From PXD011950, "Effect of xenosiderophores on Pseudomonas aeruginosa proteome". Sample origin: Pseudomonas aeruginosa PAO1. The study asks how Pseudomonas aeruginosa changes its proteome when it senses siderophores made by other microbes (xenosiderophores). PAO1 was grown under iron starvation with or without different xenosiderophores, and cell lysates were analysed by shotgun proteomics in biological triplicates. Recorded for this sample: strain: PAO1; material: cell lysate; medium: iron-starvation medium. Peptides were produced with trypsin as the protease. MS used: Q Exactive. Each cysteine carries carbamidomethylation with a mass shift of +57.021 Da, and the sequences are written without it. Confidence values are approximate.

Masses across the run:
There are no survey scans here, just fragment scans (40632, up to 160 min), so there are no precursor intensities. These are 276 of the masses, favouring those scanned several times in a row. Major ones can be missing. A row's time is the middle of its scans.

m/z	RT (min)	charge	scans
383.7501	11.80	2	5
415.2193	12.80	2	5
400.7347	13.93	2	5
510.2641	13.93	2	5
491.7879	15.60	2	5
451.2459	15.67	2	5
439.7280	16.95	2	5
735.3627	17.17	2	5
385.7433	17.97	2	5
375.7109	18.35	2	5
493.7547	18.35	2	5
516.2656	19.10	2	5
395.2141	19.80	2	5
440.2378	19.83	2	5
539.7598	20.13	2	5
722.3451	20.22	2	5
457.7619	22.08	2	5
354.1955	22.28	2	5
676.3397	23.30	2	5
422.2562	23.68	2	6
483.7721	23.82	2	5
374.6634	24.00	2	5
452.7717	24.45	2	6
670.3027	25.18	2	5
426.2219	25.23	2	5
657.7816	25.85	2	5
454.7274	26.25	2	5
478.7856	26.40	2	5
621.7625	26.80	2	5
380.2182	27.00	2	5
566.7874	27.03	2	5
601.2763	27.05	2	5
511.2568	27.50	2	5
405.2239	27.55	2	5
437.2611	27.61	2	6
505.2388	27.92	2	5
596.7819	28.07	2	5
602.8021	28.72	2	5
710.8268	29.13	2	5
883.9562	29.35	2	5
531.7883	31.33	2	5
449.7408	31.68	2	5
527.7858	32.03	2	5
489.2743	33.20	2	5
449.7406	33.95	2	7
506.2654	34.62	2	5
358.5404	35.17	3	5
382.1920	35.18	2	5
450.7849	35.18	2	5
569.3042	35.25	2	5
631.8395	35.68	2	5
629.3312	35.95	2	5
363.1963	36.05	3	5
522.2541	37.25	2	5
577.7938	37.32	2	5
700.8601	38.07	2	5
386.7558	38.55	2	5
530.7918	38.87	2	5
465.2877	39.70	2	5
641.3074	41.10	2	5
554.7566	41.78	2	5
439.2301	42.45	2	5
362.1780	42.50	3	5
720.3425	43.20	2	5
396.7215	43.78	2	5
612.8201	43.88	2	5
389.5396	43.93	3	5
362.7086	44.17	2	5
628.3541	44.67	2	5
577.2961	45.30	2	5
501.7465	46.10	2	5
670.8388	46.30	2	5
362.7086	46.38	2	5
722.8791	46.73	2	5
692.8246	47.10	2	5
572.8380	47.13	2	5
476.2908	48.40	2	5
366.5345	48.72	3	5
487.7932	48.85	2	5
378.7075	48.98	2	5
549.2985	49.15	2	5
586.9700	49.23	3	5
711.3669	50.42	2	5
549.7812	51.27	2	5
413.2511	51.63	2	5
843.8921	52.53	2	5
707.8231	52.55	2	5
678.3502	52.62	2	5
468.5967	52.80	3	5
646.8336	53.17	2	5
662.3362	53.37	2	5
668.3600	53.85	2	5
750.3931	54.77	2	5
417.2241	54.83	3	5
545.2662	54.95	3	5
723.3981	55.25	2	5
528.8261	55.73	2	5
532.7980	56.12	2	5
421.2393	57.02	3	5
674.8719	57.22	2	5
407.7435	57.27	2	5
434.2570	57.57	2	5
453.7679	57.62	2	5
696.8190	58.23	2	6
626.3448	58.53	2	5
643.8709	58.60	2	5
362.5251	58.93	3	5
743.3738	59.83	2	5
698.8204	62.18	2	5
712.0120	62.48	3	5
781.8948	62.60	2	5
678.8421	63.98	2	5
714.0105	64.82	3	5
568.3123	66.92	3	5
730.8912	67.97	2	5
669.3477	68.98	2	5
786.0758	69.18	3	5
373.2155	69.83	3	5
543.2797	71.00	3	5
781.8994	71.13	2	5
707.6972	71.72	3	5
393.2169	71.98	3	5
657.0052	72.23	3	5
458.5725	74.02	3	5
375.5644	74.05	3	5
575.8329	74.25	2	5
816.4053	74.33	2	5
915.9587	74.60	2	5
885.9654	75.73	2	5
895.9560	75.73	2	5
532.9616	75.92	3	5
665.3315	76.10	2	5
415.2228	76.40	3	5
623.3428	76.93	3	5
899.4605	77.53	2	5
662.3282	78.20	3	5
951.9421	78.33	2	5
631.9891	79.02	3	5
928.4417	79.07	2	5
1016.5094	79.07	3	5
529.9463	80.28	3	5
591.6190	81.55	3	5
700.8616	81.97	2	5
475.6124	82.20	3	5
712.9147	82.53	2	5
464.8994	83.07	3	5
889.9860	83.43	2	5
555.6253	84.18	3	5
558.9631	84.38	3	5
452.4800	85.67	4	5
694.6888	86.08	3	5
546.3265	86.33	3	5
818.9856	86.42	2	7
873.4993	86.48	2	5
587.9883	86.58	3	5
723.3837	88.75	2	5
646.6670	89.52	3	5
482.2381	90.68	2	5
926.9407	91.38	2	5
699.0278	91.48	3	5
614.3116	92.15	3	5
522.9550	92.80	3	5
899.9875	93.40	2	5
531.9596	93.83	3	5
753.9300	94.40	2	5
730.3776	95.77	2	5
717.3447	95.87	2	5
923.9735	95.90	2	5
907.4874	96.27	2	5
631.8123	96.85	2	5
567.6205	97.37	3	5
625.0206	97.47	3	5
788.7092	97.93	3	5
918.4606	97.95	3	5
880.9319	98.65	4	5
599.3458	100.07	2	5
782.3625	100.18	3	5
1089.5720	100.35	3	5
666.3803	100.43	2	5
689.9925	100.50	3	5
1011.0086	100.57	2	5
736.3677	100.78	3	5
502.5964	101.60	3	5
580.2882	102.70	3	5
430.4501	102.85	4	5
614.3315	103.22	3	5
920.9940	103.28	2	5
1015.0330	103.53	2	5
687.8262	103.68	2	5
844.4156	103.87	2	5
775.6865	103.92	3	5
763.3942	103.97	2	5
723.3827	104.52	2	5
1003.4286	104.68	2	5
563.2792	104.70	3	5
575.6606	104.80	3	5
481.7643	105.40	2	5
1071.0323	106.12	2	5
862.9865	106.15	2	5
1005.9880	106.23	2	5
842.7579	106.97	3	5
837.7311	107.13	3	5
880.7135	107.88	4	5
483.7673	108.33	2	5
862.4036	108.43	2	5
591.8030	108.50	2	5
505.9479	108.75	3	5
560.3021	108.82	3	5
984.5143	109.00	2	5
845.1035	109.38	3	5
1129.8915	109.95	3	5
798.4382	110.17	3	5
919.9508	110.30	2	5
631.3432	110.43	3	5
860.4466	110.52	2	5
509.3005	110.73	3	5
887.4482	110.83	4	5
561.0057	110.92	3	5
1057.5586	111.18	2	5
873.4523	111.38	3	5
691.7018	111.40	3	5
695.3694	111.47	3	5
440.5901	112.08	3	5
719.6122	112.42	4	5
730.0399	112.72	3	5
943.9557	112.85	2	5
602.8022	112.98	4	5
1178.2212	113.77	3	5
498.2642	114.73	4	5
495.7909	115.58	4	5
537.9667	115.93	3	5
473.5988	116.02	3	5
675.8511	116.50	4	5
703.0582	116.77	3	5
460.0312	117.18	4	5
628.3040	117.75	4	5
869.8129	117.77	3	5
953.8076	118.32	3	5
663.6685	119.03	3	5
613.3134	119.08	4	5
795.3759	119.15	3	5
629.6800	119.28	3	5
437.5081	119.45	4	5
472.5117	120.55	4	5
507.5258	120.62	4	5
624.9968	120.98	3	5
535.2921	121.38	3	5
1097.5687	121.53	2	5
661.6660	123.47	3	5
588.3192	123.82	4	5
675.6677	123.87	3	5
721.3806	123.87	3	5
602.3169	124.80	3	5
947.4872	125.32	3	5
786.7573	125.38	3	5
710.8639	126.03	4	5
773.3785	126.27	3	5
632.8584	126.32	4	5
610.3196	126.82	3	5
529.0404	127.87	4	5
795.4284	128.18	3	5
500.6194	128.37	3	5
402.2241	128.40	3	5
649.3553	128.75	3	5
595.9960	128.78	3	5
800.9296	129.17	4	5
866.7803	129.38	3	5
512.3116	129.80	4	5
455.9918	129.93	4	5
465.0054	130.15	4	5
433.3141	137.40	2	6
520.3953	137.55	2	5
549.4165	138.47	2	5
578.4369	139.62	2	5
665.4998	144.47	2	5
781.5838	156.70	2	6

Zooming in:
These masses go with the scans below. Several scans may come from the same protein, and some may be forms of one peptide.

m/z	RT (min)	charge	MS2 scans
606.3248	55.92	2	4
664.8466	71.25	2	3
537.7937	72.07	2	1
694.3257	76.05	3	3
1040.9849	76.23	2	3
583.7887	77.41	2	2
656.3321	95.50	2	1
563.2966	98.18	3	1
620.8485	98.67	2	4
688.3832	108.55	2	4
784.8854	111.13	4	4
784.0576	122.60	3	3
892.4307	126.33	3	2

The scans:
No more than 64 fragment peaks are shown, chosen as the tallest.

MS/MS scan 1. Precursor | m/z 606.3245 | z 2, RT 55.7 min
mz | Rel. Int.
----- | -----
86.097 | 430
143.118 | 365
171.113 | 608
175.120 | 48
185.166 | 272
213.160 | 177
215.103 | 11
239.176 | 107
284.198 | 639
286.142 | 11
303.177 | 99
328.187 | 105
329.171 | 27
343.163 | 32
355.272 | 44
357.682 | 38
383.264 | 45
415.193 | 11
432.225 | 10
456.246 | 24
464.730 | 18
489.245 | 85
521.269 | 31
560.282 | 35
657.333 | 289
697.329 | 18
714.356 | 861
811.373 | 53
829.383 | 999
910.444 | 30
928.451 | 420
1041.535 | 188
Proposed peptide: AVLVDGPAGEQR - firm, 99%
Source protein: PvdL (pvdL, Q9I157)
Fragment matches:
m/z 86.097: imm(L/I)
m/z 143.118: a2
m/z 171.113: b2
m/z 175.120: y1
m/z 185.166: int(VL-CO)
m/z 213.160: int(VL)
m/z 215.103: int(VD)
m/z 284.198: b3
m/z 303.177: y2
m/z 328.187: int(LVD)
m/z 329.171: y6 2+
m/z 355.272: a4
m/z 357.682: y7 2+
m/z 383.264: b4
m/z 415.193: y8 2+
m/z 432.225: y3
m/z 464.730: y9 2+
m/z 489.245: y4
m/z 521.269: y10 2+
m/z 560.282: y5
m/z 657.333: y6
m/z 697.329: y7-NH3
m/z 714.356: y7
m/z 811.373: y8-H2O
m/z 829.383: y8
m/z 910.444: y9-H2O
m/z 928.451: y9
m/z 1041.535: y10

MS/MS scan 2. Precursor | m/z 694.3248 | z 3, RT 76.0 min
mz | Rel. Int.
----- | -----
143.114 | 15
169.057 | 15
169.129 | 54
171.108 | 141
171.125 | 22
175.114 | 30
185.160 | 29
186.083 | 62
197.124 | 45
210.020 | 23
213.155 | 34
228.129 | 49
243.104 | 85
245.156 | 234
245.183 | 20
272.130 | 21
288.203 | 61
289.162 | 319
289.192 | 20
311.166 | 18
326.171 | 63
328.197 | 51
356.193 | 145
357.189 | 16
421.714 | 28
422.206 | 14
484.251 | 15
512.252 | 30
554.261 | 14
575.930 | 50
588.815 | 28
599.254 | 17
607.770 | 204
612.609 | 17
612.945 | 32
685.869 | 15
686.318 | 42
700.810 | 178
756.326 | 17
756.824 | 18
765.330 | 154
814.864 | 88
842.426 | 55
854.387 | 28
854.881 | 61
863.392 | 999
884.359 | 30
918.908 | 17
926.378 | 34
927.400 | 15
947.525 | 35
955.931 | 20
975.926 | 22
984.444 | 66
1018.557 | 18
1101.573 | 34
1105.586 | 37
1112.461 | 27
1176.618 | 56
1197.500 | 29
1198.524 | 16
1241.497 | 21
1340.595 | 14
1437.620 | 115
Proposed peptide: LGGQPVEWPCDRPQGDNR - firm, 99%
Source protein: PvdL (pvdL, Q9I157)
Fragment matches:
m/z 289.162: y2
m/z 326.171: int(PVE)
m/z 328.197: a4
m/z 356.193: b4
m/z 421.714: y7 2+
m/z 512.252: int(PVEW)
m/z 599.254: y10-NH3 2+
m/z 607.770: y10 2+
m/z 686.318: y6
m/z 700.810: y11 2+
m/z 756.326: y12-H2O 2+
m/z 756.824: y12-NH3 2+
m/z 765.330: y12 2+
m/z 814.864: y13 2+
m/z 842.426: y7
m/z 854.387: y14-H2O 2+
m/z 854.881: y14-NH3 2+
m/z 863.392: y14 2+
m/z 918.908: y15-NH3 2+
m/z 955.931: y16 2+
m/z 975.926: y17-NH3 2+
m/z 984.444: y17 2+
m/z 1197.500: y10-NH3

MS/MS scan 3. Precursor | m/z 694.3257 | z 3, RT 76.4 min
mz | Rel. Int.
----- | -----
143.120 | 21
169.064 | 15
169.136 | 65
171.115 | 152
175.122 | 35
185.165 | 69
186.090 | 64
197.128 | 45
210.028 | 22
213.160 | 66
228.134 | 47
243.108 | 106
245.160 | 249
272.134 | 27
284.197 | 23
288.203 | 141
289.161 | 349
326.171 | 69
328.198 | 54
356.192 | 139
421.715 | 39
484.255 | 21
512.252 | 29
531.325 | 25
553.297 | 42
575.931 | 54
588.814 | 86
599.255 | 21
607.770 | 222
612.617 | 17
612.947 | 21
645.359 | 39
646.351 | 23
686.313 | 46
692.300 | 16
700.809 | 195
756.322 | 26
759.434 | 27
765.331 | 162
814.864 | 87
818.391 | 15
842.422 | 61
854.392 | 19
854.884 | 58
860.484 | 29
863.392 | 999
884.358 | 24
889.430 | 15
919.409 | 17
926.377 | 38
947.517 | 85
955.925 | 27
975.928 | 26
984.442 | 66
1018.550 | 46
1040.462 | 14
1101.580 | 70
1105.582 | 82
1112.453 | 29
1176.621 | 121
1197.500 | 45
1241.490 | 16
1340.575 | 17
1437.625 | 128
The same precursor as scan 2 and at about the same time. Recurring here: that scan's y7 2+, y10 2+, y11 2+, y12 2+, y13 2+, y14 2+, y16 2+ and y17 2+.
Proposed peptide: LGGQPVEWPCDRPQGDNR - firm, 99%
Source protein: PvdL (pvdL, Q9I157)
Fragment matches:
m/z 143.120: a2
m/z 171.115: b2
m/z 175.122: y1
m/z 197.128: int(PV)
m/z 228.134: b3
m/z 243.108: int(GGQ)
m/z 272.134: y2-NH3
m/z 289.161: y2
m/z 326.171: int(PVE)
m/z 328.198: a4
m/z 356.192: b4
m/z 421.715: y7 2+
m/z 512.252: int(PVEW)
m/z 599.255: y10-NH3 2+
m/z 607.770: y10 2+
m/z 692.300: y11-NH3 2+
m/z 700.809: y11 2+
m/z 756.322: y12-H2O 2+
m/z 765.331: y12 2+
m/z 814.864: y13 2+
m/z 842.422: y7
m/z 854.392: y14-H2O 2+
m/z 854.884: y14-NH3 2+
m/z 863.392: y14 2+
m/z 955.925: y16 2+
m/z 975.928: y17-NH3 2+
m/z 984.442: y17 2+
m/z 1197.500: y10-NH3
Probable second peptide in the scan: VLASASTLDKDLR, charge 2, m/z 694.89; its peaks: b2 213.160, b3 284.197, y2 288.203, y4 531.325, y5 646.351, y6 759.434, y7 860.484, y8 947.517, y9 1018.550, b11 1101.580, y10 1105.582, y11 1176.621

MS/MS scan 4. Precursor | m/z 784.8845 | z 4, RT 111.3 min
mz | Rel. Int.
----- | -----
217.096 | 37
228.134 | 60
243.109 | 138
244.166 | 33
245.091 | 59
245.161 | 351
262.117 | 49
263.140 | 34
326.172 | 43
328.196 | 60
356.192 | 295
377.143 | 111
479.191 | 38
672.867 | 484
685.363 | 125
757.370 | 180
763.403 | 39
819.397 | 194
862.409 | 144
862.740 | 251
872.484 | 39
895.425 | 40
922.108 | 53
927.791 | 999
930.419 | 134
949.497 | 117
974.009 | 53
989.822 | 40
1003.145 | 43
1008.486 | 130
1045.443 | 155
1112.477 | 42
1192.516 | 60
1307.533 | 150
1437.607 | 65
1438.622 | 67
Relative to scan 3, the neutral mass is about 1055.55 Da heavier. Shared peaks include that scan's b3 and b4. Shifted by that mass, divided by the ion's charge: that scan's y7 2+ to 949.497 (y17 2+ here).
Proposed peptide: LGGQPVEWPCDRPQGDNREALAESVSLR - good, 90%
Source protein: PvdL (pvdL, Q9I157)
Fragment matches:
m/z 228.134: b3
m/z 243.109: int(GGQ)
m/z 326.172: int(PVE)
m/z 328.196: a4
m/z 356.192: b4
m/z 672.867: y12 2+
m/z 757.370: y20 3+
m/z 819.397: y21 3+
m/z 862.409: y22 3+
m/z 862.740: y22 3+ iso1
m/z 895.425: y23 3+
m/z 927.791: y24 3+
m/z 949.497: y17 2+
m/z 1008.486: y27 3+

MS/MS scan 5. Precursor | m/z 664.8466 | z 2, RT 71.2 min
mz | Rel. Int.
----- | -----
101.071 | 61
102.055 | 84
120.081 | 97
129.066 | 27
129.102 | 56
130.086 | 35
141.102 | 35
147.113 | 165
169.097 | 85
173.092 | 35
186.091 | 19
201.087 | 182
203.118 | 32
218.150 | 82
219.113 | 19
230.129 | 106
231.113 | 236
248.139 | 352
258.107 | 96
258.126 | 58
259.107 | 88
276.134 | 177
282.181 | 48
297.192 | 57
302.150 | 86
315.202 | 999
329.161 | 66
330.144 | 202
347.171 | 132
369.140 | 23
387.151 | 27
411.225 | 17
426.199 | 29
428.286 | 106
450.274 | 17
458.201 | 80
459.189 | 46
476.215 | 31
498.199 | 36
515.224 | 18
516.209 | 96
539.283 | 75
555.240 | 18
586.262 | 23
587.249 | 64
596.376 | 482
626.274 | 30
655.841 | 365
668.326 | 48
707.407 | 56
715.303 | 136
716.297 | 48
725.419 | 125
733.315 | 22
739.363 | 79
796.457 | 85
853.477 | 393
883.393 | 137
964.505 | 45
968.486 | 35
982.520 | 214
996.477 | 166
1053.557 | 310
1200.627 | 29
Proposed peptide: QFAEGAEPALPAK - firm, 99%
Source protein: PvdL (pvdL, Q9I157)
Fragment matches:
m/z 101.071: a1
m/z 102.055: imm(E)
m/z 120.081: imm(F)
m/z 129.066: int(GA)
m/z 129.102: y1-H2O
m/z 130.086: y1-NH3
m/z 141.102: int(PA-CO)
m/z 147.113: y1
m/z 169.097: int(PA)
m/z 173.092: int(AE-CO)
m/z 201.087: int(AE)
m/z 218.150: y2
m/z 219.113: int(FA)
m/z 248.139: a2
m/z 258.107: int(AEG)
m/z 258.126: b2-H2O
m/z 259.107: b2-NH3
m/z 276.134: b2
m/z 282.181: int(PAL)
m/z 297.192: y3-H2O
m/z 315.202: y3
m/z 329.161: b3-H2O
m/z 330.144: b3-NH3
m/z 347.171: b3
m/z 387.151: int(EGAE)
m/z 411.225: int(EPAL)
m/z 428.286: y4
m/z 450.274: int(PALPA)
m/z 458.201: b4-H2O
m/z 459.189: b4-NH3
m/z 476.215: b4
m/z 515.224: b5-H2O
m/z 516.209: b5-NH3
m/z 586.262: b6-H2O
m/z 587.249: b6-NH3
m/z 596.376: y6
m/z 655.841: precursor-H2O 2+
m/z 707.407: y7-H2O
m/z 715.303: b7-H2O
m/z 725.419: y7
m/z 733.315: b7
m/z 796.457: y8
m/z 853.477: y9
m/z 883.393: b9-H2O
m/z 964.505: y10-H2O
m/z 982.520: y10
m/z 996.477: b10-H2O
m/z 1053.557: y11
m/z 1200.627: y12

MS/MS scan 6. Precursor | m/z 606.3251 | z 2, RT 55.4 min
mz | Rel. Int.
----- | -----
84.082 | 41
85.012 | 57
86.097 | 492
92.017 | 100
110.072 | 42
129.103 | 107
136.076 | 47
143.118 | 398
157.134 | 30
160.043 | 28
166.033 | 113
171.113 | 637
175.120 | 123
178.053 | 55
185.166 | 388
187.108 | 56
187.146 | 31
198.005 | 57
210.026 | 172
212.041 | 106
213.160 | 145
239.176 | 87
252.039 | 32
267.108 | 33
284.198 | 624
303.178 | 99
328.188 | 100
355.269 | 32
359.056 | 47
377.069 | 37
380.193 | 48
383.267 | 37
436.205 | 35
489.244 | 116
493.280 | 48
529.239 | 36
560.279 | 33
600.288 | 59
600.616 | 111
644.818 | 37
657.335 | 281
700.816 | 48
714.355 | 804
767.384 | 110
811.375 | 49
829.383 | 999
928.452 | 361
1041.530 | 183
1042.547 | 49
Same precursor as scan 1 and at about the same time. Recurring here: that scan's y2, y4, y5, y6, y7, y8, y9 and y10.
Proposed peptide: AVLVDGPAGEQR - firm, 99%
Source protein: PvdL (pvdL, Q9I157)
Fragment matches:
m/z 86.097: imm(L/I)
m/z 143.118: a2
m/z 171.113: b2
m/z 175.120: y1
m/z 185.166: int(VL-CO)
m/z 213.160: int(VL)
m/z 284.198: b3
m/z 303.178: y2
m/z 328.188: int(LVD)
m/z 355.269: a4
m/z 383.267: b4
m/z 489.244: y4
m/z 560.279: y5
m/z 657.335: y6
m/z 714.355: y7
m/z 811.375: y8-H2O
m/z 829.383: y8
m/z 928.452: y9
m/z 1041.530: y10

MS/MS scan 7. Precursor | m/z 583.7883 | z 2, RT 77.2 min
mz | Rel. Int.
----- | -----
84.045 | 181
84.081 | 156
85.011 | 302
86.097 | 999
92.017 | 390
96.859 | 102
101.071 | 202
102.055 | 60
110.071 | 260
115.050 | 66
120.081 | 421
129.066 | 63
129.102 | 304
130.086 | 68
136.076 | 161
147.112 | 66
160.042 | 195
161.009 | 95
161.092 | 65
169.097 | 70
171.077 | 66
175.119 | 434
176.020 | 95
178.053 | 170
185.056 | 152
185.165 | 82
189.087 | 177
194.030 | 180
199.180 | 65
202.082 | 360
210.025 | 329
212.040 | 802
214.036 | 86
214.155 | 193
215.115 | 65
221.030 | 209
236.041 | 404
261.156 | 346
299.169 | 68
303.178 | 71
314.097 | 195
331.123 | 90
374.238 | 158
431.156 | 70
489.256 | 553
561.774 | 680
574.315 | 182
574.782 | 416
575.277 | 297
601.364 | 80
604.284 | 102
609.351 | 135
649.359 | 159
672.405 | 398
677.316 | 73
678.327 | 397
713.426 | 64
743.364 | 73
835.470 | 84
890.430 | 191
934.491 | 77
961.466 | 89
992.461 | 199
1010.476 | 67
Proposed peptide: TSAFRDWAGR - firm, 99%
Source protein: PvdL (pvdL, Q9I157)
Fragment matches:
m/z 120.081: imm(F)
m/z 161.092: a2
m/z 171.077: b2-H2O
m/z 175.119: y1
m/z 189.087: b2
m/z 215.115: y2-NH3
m/z 303.178: y3
m/z 489.256: y4
m/z 574.782: precursor-H2O 2+
m/z 575.277: precursor-NH3 2+
m/z 604.284: y5
m/z 678.327: b6
m/z 743.364: y6-NH3
m/z 890.430: y7-NH3
m/z 961.466: y8-NH3
m/z 992.461: b9
Probable second peptide in the scan: SNEYANLIGGK, charge 2, m/z 583.30; its peaks: y1 147.112, b2 202.082, y3 261.156, b3 331.123, y4 374.238, y6 601.364, y7 672.405, y8 835.470

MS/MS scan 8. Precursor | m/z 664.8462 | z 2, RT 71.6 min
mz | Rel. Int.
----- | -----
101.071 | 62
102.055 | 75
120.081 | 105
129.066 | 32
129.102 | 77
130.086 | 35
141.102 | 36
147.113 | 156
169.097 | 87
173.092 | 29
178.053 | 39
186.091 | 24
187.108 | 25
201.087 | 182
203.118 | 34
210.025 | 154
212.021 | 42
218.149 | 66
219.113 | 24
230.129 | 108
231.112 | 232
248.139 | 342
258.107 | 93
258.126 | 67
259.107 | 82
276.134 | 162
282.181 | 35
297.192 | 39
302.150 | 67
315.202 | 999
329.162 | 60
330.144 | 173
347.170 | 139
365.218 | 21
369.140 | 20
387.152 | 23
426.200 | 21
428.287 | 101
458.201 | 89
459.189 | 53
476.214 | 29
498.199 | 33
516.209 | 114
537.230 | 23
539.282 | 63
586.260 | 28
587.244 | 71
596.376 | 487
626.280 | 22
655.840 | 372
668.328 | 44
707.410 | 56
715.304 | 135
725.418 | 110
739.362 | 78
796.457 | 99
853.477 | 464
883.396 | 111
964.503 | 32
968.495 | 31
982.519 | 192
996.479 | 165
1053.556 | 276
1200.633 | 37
The same precursor as scan 5 and at about the same time. The peaks in common include scan 5's y4, y6, y7, y8, y9, y10, y11 and y12.
Proposed peptide: QFAEGAEPALPAK - firm, 99%
Source protein: PvdL (pvdL, Q9I157)
Fragment matches:
m/z 101.071: a1
m/z 102.055: imm(E)
m/z 120.081: imm(F)
m/z 129.066: int(GA)
m/z 129.102: y1-H2O
m/z 130.086: y1-NH3
m/z 141.102: int(PA-CO)
m/z 147.113: y1
m/z 169.097: int(PA)
m/z 173.092: int(AE-CO)
m/z 201.087: int(AE)
m/z 218.149: y2
m/z 219.113: int(FA)
m/z 248.139: a2
m/z 258.107: int(AEG)
m/z 258.126: b2-H2O
m/z 259.107: b2-NH3
m/z 276.134: b2
m/z 282.181: int(PAL)
m/z 297.192: y3-H2O
m/z 315.202: y3
m/z 329.162: b3-H2O
m/z 330.144: b3-NH3
m/z 347.170: b3
m/z 387.152: int(EGAE)
m/z 428.287: y4
m/z 458.201: b4-H2O
m/z 459.189: b4-NH3
m/z 476.214: b4
m/z 516.209: b5-NH3
m/z 586.260: b6-H2O
m/z 587.244: b6-NH3
m/z 596.376: y6
m/z 655.840: precursor-H2O 2+
m/z 707.410: y7-H2O
m/z 715.304: b7-H2O
m/z 725.418: y7
m/z 796.457: y8
m/z 853.477: y9
m/z 883.396: b9-H2O
m/z 964.503: y10-H2O
m/z 982.519: y10
m/z 996.479: b10-H2O
m/z 1053.556: y11
m/z 1200.633: y12

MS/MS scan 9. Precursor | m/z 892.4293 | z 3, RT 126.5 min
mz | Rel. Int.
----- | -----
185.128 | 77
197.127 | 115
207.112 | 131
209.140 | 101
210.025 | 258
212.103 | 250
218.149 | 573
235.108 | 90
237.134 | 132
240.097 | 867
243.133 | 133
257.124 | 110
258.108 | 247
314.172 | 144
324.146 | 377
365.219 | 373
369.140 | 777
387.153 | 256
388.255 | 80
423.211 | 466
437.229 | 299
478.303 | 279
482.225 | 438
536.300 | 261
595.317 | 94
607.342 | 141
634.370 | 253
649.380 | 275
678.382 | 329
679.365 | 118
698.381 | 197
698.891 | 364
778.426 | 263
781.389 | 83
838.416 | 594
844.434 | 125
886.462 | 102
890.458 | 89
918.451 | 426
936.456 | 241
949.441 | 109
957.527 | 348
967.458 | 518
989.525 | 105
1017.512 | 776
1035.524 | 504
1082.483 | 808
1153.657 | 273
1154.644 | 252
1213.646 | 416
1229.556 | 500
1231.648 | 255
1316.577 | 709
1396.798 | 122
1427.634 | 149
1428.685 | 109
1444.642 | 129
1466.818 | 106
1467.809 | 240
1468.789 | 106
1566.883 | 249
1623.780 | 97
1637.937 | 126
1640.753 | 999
Proposed peptide: EQELLWHVPVQSFDECAELFAK - firm, 99%
Source protein: PvdL (pvdL, Q9I157)
Fragment matches:
m/z 197.127: int(VP)
m/z 207.112: int(SF-CO)
m/z 209.140: int(HV-CO)
m/z 218.149: y2
m/z 235.108: int(SF)
m/z 237.134: int(HV)
m/z 240.097: b2-H2O
m/z 243.133: int(EL)
m/z 258.108: b2
m/z 314.172: int(AEL)
m/z 324.146: int(WH)
m/z 365.219: y3
m/z 369.140: b3-H2O
m/z 387.153: b3
m/z 423.211: int(WHV)
m/z 437.229: int(LWH)
m/z 478.303: y4
m/z 482.225: b4-H2O
m/z 536.300: int(LWHV)
m/z 595.317: b5-H2O
m/z 607.342: y5
m/z 678.382: y6
m/z 781.389: b6-H2O
m/z 838.416: y7
m/z 918.451: b7-H2O
m/z 936.456: b7
m/z 949.441: y8-H2O
m/z 967.458: y8
m/z 1017.512: b8-H2O
m/z 1035.524: b8
m/z 1082.483: y9
m/z 1213.646: b10-H2O
m/z 1229.556: y10
m/z 1231.648: b10
m/z 1316.577: y11
m/z 1427.634: y12-NH3
m/z 1444.642: y12
m/z 1640.753: y14

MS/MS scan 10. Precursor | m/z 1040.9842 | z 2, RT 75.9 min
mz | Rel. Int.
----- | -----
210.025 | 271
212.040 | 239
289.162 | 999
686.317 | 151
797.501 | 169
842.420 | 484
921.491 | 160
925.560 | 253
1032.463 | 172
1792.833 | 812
The same neutral mass as scan 2, at another charge and at about the same time. The peaks in common include scan 2's y2, y6 and y7.
Proposed peptide: LGGQPVEWPCDRPQGDNR - tentative, 60%
Source protein: PvdL (pvdL, Q9I157), if the peptide is right
Fragment matches:
m/z 289.162: y2
m/z 686.317: y6
m/z 842.420: y7
m/z 1032.463: precursor-NH3 2+
m/z 1792.833: b16

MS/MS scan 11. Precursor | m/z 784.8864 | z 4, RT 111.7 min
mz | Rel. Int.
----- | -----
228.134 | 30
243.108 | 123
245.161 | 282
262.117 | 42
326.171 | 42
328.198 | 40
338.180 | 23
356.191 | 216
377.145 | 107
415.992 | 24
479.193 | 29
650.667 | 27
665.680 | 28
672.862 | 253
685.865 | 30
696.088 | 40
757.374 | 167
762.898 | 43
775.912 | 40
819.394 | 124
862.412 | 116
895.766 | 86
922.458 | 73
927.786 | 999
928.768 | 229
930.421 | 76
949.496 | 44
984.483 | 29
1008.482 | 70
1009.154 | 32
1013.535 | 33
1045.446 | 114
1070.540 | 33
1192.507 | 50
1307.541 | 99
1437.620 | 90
Same precursor as scan 4 and at about the same time. The peaks in common include scan 4's b4, y12 2+, y17 2+, y20 3+, y21 3+, y22 3+, y24 3+ and y27 3+.
Proposed peptide: LGGQPVEWPCDRPQGDNREALAESVSLR - good, 90%
Source protein: PvdL (pvdL, Q9I157)
Fragment matches:
m/z 228.134: b3
m/z 243.108: int(GGQ)
m/z 326.171: int(PVE)
m/z 328.198: a4
m/z 338.180: b4-H2O
m/z 356.191: b4
m/z 672.862: y12 2+
m/z 757.374: y20 3+
m/z 819.394: y21 3+
m/z 862.412: y22 3+
m/z 927.786: y24 3+
m/z 949.496: y17 2+
m/z 1008.482: y27 3+

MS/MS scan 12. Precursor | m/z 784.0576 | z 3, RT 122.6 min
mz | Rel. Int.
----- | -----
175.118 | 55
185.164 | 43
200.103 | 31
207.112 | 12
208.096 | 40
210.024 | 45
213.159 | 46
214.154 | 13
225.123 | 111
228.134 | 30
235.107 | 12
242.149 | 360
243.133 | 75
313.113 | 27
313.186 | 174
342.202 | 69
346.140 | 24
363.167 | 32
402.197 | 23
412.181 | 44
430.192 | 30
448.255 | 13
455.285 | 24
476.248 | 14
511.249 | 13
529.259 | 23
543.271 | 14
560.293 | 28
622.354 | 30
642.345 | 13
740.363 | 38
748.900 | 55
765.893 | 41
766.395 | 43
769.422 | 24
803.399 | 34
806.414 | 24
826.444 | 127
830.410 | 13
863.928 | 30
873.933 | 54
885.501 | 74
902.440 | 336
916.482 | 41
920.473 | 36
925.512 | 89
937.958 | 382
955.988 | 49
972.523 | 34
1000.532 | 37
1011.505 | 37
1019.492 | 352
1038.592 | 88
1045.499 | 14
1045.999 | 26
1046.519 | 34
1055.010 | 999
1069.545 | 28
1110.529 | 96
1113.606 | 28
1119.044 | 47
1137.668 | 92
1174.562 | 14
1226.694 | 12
Proposed peptide: LQAYAGSESLREELGWWQAR - firm, 99%
Source protein: PvdL (pvdL, Q9I157)
Fragment matches:
m/z 175.118: y1
m/z 200.103: int(QA)
m/z 207.112: int(AY-CO)
m/z 214.154: a2
m/z 225.123: b2-NH3
m/z 235.107: int(AY)
m/z 242.149: b2
m/z 243.133: int(EL)
m/z 313.186: b3
m/z 363.167: int(QAY)
m/z 402.197: y6 2+
m/z 448.255: a4
m/z 476.248: b4
m/z 543.271: y4-NH3
m/z 560.293: y4
m/z 765.893: y12 2+
m/z 766.395: y12 2+ iso1
m/z 803.399: y6
m/z 830.410: y13 2+
m/z 873.933: y14 2+
m/z 902.440: y15 2+
m/z 916.482: y7
m/z 937.958: y16 2+
m/z 1019.492: y17 2+
m/z 1045.999: y18-H2O 2+
m/z 1055.010: y18 2+
m/z 1110.529: y19-NH3 2+
m/z 1119.044: y19 2+
m/z 1174.562: y9

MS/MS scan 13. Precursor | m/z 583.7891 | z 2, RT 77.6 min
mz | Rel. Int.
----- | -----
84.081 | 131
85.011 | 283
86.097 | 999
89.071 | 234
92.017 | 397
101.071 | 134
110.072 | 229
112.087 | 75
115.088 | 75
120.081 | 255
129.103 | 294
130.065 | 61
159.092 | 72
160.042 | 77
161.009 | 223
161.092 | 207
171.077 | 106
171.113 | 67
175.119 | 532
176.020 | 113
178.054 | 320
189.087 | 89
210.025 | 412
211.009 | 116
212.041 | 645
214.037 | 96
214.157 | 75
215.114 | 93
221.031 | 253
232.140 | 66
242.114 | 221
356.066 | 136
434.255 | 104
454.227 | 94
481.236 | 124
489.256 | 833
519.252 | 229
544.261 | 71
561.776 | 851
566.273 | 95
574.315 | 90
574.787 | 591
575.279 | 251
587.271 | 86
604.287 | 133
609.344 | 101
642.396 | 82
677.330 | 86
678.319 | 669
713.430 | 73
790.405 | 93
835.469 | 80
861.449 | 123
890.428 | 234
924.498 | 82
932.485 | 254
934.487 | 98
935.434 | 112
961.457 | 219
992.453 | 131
Same precursor as scan 7 and at about the same time. Recurring here: that scan's b2, b6, b9, y1, y4 and y5.
Proposed peptide: TSAFRDWAGR - firm, 99%
Source protein: PvdL (pvdL, Q9I157)
Fragment matches:
m/z 112.087: imm(R-NH3)
m/z 120.081: imm(F)
m/z 159.092: imm(W)
m/z 161.092: a2
m/z 171.077: b2-H2O
m/z 175.119: y1
m/z 189.087: b2
m/z 215.114: y2-NH3
m/z 232.140: y2
m/z 242.114: b3-H2O
m/z 454.227: y7 2+
m/z 481.236: y8-NH3 2+
m/z 489.256: y4
m/z 574.787: precursor-H2O 2+
m/z 575.279: precursor-NH3 2+
m/z 604.287: y5
m/z 678.319: b6
m/z 890.428: y7-NH3
m/z 935.434: b8
m/z 961.457: y8-NH3
m/z 992.453: b9

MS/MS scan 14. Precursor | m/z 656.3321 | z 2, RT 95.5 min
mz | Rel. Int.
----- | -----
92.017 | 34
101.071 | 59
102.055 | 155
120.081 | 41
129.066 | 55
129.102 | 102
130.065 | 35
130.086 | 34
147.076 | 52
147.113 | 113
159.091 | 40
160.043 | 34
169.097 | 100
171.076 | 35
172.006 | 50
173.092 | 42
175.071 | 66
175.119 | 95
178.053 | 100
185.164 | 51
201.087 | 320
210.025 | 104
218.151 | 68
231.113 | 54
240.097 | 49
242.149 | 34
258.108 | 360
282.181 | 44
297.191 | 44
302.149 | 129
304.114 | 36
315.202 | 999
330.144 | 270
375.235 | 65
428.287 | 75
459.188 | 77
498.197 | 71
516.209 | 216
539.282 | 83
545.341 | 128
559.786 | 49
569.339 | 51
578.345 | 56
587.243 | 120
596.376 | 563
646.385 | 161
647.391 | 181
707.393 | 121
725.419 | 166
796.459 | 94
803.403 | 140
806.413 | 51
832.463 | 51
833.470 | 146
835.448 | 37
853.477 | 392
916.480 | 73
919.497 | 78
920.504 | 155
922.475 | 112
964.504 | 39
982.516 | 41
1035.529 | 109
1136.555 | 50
Against scan 8, this peptide measures about 17.03 Da lighter. Recurring here: scan 8's y2, y3, y4, y6, y7, y8, y9 and y10. Moved by the same mass: that scan's b3 to 330.144, b4 to 459.188.
Proposed peptide: (-17.03)-QFAEGAEPALPAK - firm, 99%
Source protein: PvdL (pvdL, Q9I157)
Fragment matches:
m/z 101.071: imm(Q)
m/z 102.055: imm(E)
m/z 120.081: imm(F)
m/z 129.066: int(GA)
m/z 129.102: y1-H2O
m/z 130.086: y1-NH3
m/z 147.113: y1
m/z 169.097: int(PA)
m/z 173.092: int(AE-CO)
m/z 201.087: int(AE)
m/z 218.151: y2
m/z 231.113: a2
m/z 240.097: int(AEG-H2O)
m/z 258.108: int(AEG)
m/z 282.181: int(PAL)
m/z 297.191: y3-H2O
m/z 302.149: a3
m/z 315.202: y3
m/z 330.144: b3
m/z 428.287: y4
m/z 459.188: b4
m/z 498.197: b5-H2O
m/z 516.209: b5
m/z 587.243: b6
m/z 596.376: y6
m/z 725.419: y7
m/z 796.459: y8
m/z 853.477: y9
m/z 964.504: y10-H2O
m/z 982.516: y10
Probable second peptide in the scan: SSTDSWTGLSLR, charge 2, m/z 655.32; its peaks: b2 175.071, y1 175.119, y3 375.235, y5 545.341, y6 646.385, y7 832.463, y8 919.497

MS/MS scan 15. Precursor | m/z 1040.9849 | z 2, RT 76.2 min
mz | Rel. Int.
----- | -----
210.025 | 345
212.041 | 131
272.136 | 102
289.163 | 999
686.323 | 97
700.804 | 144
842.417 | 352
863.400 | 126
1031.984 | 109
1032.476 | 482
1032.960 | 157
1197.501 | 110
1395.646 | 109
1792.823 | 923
The same neutral mass as scan 3, at another charge and at about the same time. The peaks in common include that scan's y2, y7, y11 2+ and y14 2+.
Proposed peptide: LGGQPVEWPCDRPQGDNR - good, 90%
Source protein: PvdL (pvdL, Q9I157)
Fragment matches:
m/z 272.136: y2-NH3
m/z 289.163: y2
m/z 686.323: y6
m/z 700.804: y11 2+
m/z 842.417: y7
m/z 863.400: y14 2+
m/z 1031.984: precursor-H2O 2+
m/z 1032.476: precursor-NH3 2+
m/z 1197.501: y10-NH3
m/z 1395.646: b12
m/z 1792.823: b16

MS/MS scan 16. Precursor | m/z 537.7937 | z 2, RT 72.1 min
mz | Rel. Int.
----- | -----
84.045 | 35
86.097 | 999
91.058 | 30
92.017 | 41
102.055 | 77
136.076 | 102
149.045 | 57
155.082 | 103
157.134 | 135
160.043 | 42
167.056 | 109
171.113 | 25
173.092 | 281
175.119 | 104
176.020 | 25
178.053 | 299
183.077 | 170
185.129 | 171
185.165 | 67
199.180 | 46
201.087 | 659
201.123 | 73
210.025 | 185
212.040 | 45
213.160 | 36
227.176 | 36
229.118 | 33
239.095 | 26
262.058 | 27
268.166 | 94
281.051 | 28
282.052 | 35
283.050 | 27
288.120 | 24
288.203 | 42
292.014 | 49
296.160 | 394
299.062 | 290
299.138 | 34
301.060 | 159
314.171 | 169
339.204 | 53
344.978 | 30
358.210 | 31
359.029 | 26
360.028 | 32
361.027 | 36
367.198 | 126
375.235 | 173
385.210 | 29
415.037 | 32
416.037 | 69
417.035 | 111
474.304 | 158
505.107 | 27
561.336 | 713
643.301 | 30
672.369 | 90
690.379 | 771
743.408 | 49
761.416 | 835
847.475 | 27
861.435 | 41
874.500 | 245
Proposed peptide: EALAESVSLR - firm, 99%
Source protein: PvdL (pvdL, Q9I157)
Fragment matches:
m/z 84.045: imm(E-H2O)
m/z 86.097: imm(L/I)
m/z 102.055: a1
m/z 157.134: int(AL-CO)
m/z 173.092: a2
m/z 175.119: y1
m/z 183.077: b2-H2O
m/z 185.129: int(AL)
m/z 201.087: b2
m/z 201.123: int(SL)
m/z 288.120: int(AES)
m/z 288.203: y2
m/z 296.160: b3-H2O
m/z 314.171: b3
m/z 358.210: y3-NH3
m/z 367.198: b4-H2O
m/z 375.235: y3
m/z 385.210: b4
m/z 474.304: y4
m/z 561.336: y5
m/z 672.369: y6-H2O
m/z 690.379: y6
m/z 743.408: y7-H2O
m/z 761.416: y7
m/z 874.500: y8

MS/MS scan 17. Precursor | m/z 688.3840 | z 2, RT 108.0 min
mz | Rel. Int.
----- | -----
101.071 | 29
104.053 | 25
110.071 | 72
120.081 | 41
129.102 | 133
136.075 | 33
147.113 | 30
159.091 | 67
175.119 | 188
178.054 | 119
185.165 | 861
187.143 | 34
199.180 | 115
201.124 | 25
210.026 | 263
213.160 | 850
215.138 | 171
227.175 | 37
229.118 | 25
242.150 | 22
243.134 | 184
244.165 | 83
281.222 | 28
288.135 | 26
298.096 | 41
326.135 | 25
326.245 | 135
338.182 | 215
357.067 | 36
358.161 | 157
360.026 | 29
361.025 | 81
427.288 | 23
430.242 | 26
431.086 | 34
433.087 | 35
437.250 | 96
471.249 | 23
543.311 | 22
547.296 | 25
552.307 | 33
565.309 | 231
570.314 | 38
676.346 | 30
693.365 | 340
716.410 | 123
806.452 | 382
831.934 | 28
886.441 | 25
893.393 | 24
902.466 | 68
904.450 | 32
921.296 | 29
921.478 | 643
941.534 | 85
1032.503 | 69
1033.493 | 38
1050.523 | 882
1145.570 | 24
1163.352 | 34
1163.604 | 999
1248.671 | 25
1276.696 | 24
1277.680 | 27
Proposed peptide: VLLEDLQQVYR - firm, 99%
Source protein: PvdL (pvdL, Q9I157)
Fragment matches:
m/z 101.071: imm(Q)
m/z 136.075: imm(Y)
m/z 175.119: y1
m/z 185.165: a2
m/z 199.180: int(LL-CO)
m/z 201.124: int(DL-CO)
m/z 213.160: b2
m/z 215.138: int(LE-CO)
m/z 227.175: int(LL)
m/z 229.118: int(DL)
m/z 242.150: int(LQ)
m/z 243.134: int(LE)
m/z 326.245: b3
m/z 338.182: y2
m/z 358.161: int(LED)
m/z 437.250: y3
m/z 471.249: int(LLED)
m/z 547.296: y4-H2O
m/z 552.307: b5-H2O
m/z 565.309: y4
m/z 570.314: b5
m/z 676.346: y5-NH3
m/z 693.365: y5
m/z 806.452: y6
m/z 904.450: y7-NH3
m/z 921.478: y7
m/z 1032.503: y8-H2O
m/z 1033.493: y8-NH3
m/z 1050.523: y8
m/z 1163.604: y9
m/z 1276.696: y10

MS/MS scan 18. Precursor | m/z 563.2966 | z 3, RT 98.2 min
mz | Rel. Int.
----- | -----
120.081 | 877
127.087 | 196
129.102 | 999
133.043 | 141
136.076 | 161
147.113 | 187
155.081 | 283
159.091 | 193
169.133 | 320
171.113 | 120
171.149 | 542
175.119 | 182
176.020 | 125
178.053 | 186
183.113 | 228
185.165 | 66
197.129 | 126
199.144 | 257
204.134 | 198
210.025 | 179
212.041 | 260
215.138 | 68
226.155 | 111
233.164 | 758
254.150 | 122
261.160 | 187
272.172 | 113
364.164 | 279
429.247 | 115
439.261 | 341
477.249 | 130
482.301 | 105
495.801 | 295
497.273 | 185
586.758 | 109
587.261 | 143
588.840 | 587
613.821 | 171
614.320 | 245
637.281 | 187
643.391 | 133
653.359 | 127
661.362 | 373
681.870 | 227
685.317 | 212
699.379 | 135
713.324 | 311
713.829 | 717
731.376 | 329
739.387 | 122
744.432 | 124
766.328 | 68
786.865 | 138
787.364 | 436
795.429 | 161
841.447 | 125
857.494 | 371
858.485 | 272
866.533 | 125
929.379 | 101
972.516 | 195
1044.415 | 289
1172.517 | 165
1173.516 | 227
Proposed peptide: (-17.03)-QVDGEWLAQHRPLR - good, 90%
Source protein: PvdL (pvdL, Q9I157)
Fragment matches:
m/z 159.091: imm(W)
m/z 175.119: y1
m/z 183.113: a2
m/z 439.261: y7 2+
m/z 495.801: y8 2+
m/z 588.840: y9 2+
m/z 653.359: y10 2+
m/z 681.870: y11 2+
m/z 739.387: y12 2+
Probable second peptide in the scan: IFGPVKDYECLCGK, charge 3, m/z 562.61; its peaks: y1 147.113, y2 204.134, b2 261.160, y3 364.164, y4 477.249, y5 637.281, y7 929.379, y8 1044.415

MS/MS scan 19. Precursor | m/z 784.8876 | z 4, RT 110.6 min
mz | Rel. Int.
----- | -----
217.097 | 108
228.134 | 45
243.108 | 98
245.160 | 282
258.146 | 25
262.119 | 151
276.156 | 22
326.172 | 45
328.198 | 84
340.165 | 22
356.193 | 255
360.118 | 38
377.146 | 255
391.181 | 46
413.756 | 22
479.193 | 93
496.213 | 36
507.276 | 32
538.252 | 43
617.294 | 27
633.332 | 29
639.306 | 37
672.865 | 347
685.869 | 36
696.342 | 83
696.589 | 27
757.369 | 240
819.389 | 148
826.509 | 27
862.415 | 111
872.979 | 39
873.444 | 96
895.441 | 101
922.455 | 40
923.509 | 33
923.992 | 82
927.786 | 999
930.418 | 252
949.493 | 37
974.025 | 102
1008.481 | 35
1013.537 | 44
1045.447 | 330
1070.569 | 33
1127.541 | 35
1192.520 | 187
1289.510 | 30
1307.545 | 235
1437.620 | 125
The same precursor as scan 11. Shared peaks include scan 11's b4, y12 2+, y17 2+, y20 3+, y21 3+, y22 3+, y24 3+ and y27 3+.
Proposed peptide: LGGQPVEWPCDRPQGDNREALAESVSLR - fair, 75%
Source protein: PvdL (pvdL, Q9I157), if the peptide is right
Fragment matches:
m/z 228.134: b3
m/z 243.108: int(GGQ)
m/z 326.172: int(PVE)
m/z 328.198: a4
m/z 356.193: b4
m/z 633.332: y17 3+
m/z 672.865: y12 2+
m/z 757.369: y20 3+
m/z 819.389: y21 3+
m/z 862.415: y22 3+
m/z 895.441: y23 3+
m/z 927.786: y24 3+
m/z 949.493: y17 2+
m/z 1008.481: y27 3+

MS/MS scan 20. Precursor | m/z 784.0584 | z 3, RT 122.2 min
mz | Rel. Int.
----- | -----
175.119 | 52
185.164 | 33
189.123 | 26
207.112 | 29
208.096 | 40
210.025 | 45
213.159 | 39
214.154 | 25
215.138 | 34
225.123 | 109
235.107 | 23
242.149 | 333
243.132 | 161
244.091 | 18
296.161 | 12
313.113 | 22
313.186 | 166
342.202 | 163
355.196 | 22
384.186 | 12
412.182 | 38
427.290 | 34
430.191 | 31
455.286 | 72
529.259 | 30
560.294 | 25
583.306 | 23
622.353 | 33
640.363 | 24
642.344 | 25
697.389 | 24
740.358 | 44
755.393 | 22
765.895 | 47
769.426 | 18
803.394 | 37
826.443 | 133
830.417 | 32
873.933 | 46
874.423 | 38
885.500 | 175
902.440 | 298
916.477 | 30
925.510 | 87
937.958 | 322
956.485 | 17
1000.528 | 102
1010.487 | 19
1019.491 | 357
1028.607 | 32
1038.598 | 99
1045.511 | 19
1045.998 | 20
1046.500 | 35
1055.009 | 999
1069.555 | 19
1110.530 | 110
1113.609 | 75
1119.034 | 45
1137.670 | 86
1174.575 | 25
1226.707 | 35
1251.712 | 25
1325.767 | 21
Same precursor as scan 12 and at about the same time. The peaks in common include that scan's y12 2+, y13 2+, y14 2+, y15 2+, y16 2+, y17 2+, y18 2+ and y19 2+.
Proposed peptide: LQAYAGSESLREELGWWQAR - firm, 99%
Source protein: PvdL (pvdL, Q9I157)
Fragment matches:
m/z 175.119: y1
m/z 207.112: int(AY-CO)
m/z 214.154: a2
m/z 215.138: int(EL-CO)
m/z 225.123: b2-NH3
m/z 235.107: int(AY)
m/z 242.149: b2
m/z 243.132: int(EL)
m/z 296.161: b3-NH3
m/z 313.186: b3
m/z 560.294: y4
m/z 765.895: y12 2+
m/z 803.394: y6
m/z 830.417: y13 2+
m/z 873.933: y14 2+
m/z 902.440: y15 2+
m/z 916.477: y7
m/z 937.958: y16 2+
m/z 1010.487: y17-H2O 2+
m/z 1019.491: y17 2+
m/z 1045.511: y8
m/z 1045.998: y18-H2O 2+
m/z 1046.500: y18-NH3 2+
m/z 1055.009: y18 2+
m/z 1110.530: y19-NH3 2+
m/z 1119.034: y19 2+
m/z 1174.575: y9

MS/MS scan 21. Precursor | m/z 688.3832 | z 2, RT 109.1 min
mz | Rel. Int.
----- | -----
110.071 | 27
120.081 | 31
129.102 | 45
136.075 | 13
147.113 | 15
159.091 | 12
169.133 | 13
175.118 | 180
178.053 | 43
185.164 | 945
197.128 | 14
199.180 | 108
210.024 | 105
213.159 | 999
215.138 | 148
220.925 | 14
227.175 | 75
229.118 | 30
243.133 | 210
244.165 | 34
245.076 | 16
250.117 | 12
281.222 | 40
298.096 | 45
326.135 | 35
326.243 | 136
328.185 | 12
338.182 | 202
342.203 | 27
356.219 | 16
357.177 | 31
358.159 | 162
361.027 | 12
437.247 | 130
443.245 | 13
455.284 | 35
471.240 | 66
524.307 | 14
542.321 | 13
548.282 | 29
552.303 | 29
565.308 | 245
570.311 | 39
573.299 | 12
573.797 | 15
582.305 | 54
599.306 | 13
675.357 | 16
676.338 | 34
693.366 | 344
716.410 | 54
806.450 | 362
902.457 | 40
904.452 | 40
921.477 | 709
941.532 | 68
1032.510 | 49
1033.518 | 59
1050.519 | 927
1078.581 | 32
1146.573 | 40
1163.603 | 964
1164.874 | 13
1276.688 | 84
Same precursor as scan 17. Recurring here: scan 17's y3, y4, y5, y6, y7, y8, y9 and y10.
Proposed peptide: VLLEDLQQVYR - firm, 99%
Source protein: PvdL (pvdL, Q9I157)
Fragment matches:
m/z 136.075: imm(Y)
m/z 175.118: y1
m/z 185.164: a2
m/z 199.180: int(LL-CO)
m/z 213.159: b2
m/z 215.138: int(LE-CO)
m/z 227.175: int(LL)
m/z 229.118: int(DL)
m/z 243.133: int(LE)
m/z 245.076: int(ED)
m/z 326.243: b3
m/z 338.182: y2
m/z 356.219: int(LLE)
m/z 357.177: int(DLQ)
m/z 358.159: int(LED)
m/z 437.247: y3
m/z 455.284: b4
m/z 471.240: int(LLED)
m/z 542.321: a5
m/z 548.282: y4-NH3
m/z 552.303: b5-H2O
m/z 565.308: y4
m/z 570.311: b5
m/z 573.299: y9-H2O 2+
m/z 573.797: y9-NH3 2+
m/z 582.305: y9 2+
m/z 676.338: y5-NH3
m/z 693.366: y5
m/z 806.450: y6
m/z 904.452: y7-NH3
m/z 921.477: y7
m/z 1032.510: y8-H2O
m/z 1033.518: y8-H2O iso1
m/z 1050.519: y8
m/z 1146.573: y9-NH3
m/z 1163.603: y9
m/z 1276.688: y10

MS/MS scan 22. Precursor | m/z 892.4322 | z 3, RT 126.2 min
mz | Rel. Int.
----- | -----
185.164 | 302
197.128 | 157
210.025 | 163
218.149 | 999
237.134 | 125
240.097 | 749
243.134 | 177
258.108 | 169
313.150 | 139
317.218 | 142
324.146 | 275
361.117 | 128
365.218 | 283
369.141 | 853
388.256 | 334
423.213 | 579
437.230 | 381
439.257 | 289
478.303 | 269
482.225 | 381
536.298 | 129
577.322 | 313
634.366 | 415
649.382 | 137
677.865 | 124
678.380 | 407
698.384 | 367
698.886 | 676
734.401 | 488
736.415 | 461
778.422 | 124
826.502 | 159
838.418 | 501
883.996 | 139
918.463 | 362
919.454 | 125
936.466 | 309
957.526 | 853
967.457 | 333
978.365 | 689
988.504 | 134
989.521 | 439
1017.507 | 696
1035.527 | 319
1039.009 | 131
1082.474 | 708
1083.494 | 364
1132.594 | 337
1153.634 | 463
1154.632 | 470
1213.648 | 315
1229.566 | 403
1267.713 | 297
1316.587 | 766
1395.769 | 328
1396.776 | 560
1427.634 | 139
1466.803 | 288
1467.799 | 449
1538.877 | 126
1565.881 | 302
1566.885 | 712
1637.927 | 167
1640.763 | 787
Same precursor as scan 9 and at about the same time. The peaks in common include scan 9's y4, y6, y7, y8, y9, y10, y11 and y14.
Proposed peptide: EQELLWHVPVQSFDECAELFAK - firm, 99%
Source protein: PvdL (pvdL, Q9I157)
Fragment matches:
m/z 197.128: int(VP)
m/z 218.149: y2
m/z 237.134: int(HV)
m/z 240.097: b2-H2O
m/z 243.134: int(EL)
m/z 258.108: b2
m/z 324.146: int(WH)
m/z 361.117: int(ECA)
m/z 365.218: y3
m/z 369.141: b3-H2O
m/z 423.213: int(WHV)
m/z 437.230: int(LWH)
m/z 478.303: y4
m/z 482.225: b4-H2O
m/z 536.298: int(LWHV)
m/z 678.380: y6
m/z 838.418: y7
m/z 918.463: b7-H2O
m/z 919.454: b15 2+
m/z 936.466: b7
m/z 967.457: y8
m/z 1017.507: b8-H2O
m/z 1035.527: b8
m/z 1082.474: y9
m/z 1132.594: b9
m/z 1213.648: b10-H2O
m/z 1229.566: y10
m/z 1316.587: y11
m/z 1427.634: y12-NH3
m/z 1640.763: y14

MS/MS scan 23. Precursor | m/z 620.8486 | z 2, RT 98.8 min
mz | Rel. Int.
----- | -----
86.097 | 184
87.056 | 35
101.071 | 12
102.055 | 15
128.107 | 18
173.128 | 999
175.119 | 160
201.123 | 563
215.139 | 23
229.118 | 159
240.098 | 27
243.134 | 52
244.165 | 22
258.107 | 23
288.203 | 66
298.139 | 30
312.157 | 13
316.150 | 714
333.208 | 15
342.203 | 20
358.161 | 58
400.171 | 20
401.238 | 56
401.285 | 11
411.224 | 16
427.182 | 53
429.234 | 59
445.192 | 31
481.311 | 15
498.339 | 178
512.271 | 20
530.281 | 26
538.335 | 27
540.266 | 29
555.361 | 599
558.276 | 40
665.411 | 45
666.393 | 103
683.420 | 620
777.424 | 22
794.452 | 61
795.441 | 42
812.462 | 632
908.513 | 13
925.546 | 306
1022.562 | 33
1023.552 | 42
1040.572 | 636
Proposed peptide: SLDLEQGPLLR - firm, 99%
Source protein: PvdL (pvdL, Q9I157)
Fragment matches:
m/z 86.097: imm(L/I)
m/z 101.071: imm(Q)
m/z 102.055: imm(E)
m/z 173.128: a2
m/z 175.119: y1
m/z 201.123: b2
m/z 215.139: int(LE-CO)
m/z 229.118: int(LD)
m/z 240.098: int(EQ-H2O)
m/z 243.134: int(LE)
m/z 258.107: int(EQ)
m/z 288.203: y2
m/z 298.139: b3-H2O
m/z 316.150: b3
m/z 342.203: int(LDL)
m/z 358.161: int(DLE)
m/z 401.238: a4
m/z 401.285: y3
m/z 411.224: b4-H2O
m/z 429.234: b4
m/z 481.311: y4-NH3
m/z 498.339: y4
m/z 512.271: y9-NH3 2+
m/z 530.281: a5
m/z 538.335: y5-NH3
m/z 540.266: b5-H2O
m/z 555.361: y5
m/z 558.276: b5
m/z 666.393: y6-NH3
m/z 683.420: y6
m/z 794.452: y7-H2O
m/z 795.441: y7-NH3
m/z 812.462: y7
m/z 908.513: y8-NH3
m/z 925.546: y8
m/z 1022.562: y9-H2O
m/z 1023.552: y9-NH3
m/z 1040.572: y9

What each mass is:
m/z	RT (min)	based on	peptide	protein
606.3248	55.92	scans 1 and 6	AVLVDGPAGEQR	pvdL
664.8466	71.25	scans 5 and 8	QFAEGAEPALPAK	pvdL
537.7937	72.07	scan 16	EALAESVSLR	pvdL
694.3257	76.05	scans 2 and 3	LGGQPVEWPCDRPQGDNR	pvdL
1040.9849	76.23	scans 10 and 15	LGGQPVEWPCDRPQGDNR	pvdL
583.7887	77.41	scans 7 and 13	TSAFRDWAGR	pvdL
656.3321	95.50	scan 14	(-17.03)-QFAEGAEPALPAK	pvdL
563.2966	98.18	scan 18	(-17.03)-QVDGEWLAQHRPLR	pvdL
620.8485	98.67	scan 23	SLDLEQGPLLR	pvdL
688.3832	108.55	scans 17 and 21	VLLEDLQQVYR	pvdL
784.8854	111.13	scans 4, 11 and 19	LGGQPVEWPCDRPQGDNREALAESVSLR	pvdL
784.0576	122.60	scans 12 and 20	LQAYAGSESLREELGWWQAR	pvdL
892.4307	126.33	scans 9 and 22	EQELLWHVPVQSFDECAELFAK	pvdL

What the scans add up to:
- Scans 1, 2, 3, 4, 5, 6, 7, 8, 9, 11, 12, 13, 14, 15, 16, 17, 18, 20, 21, 22 and 23: 11 peptides of PvdL (pvdL, Q9I157). These scans cover residues 2847-2882, 2886-2908 and 2925-3006 of its 4342 residues. Scans 10 and 19 may belong here too.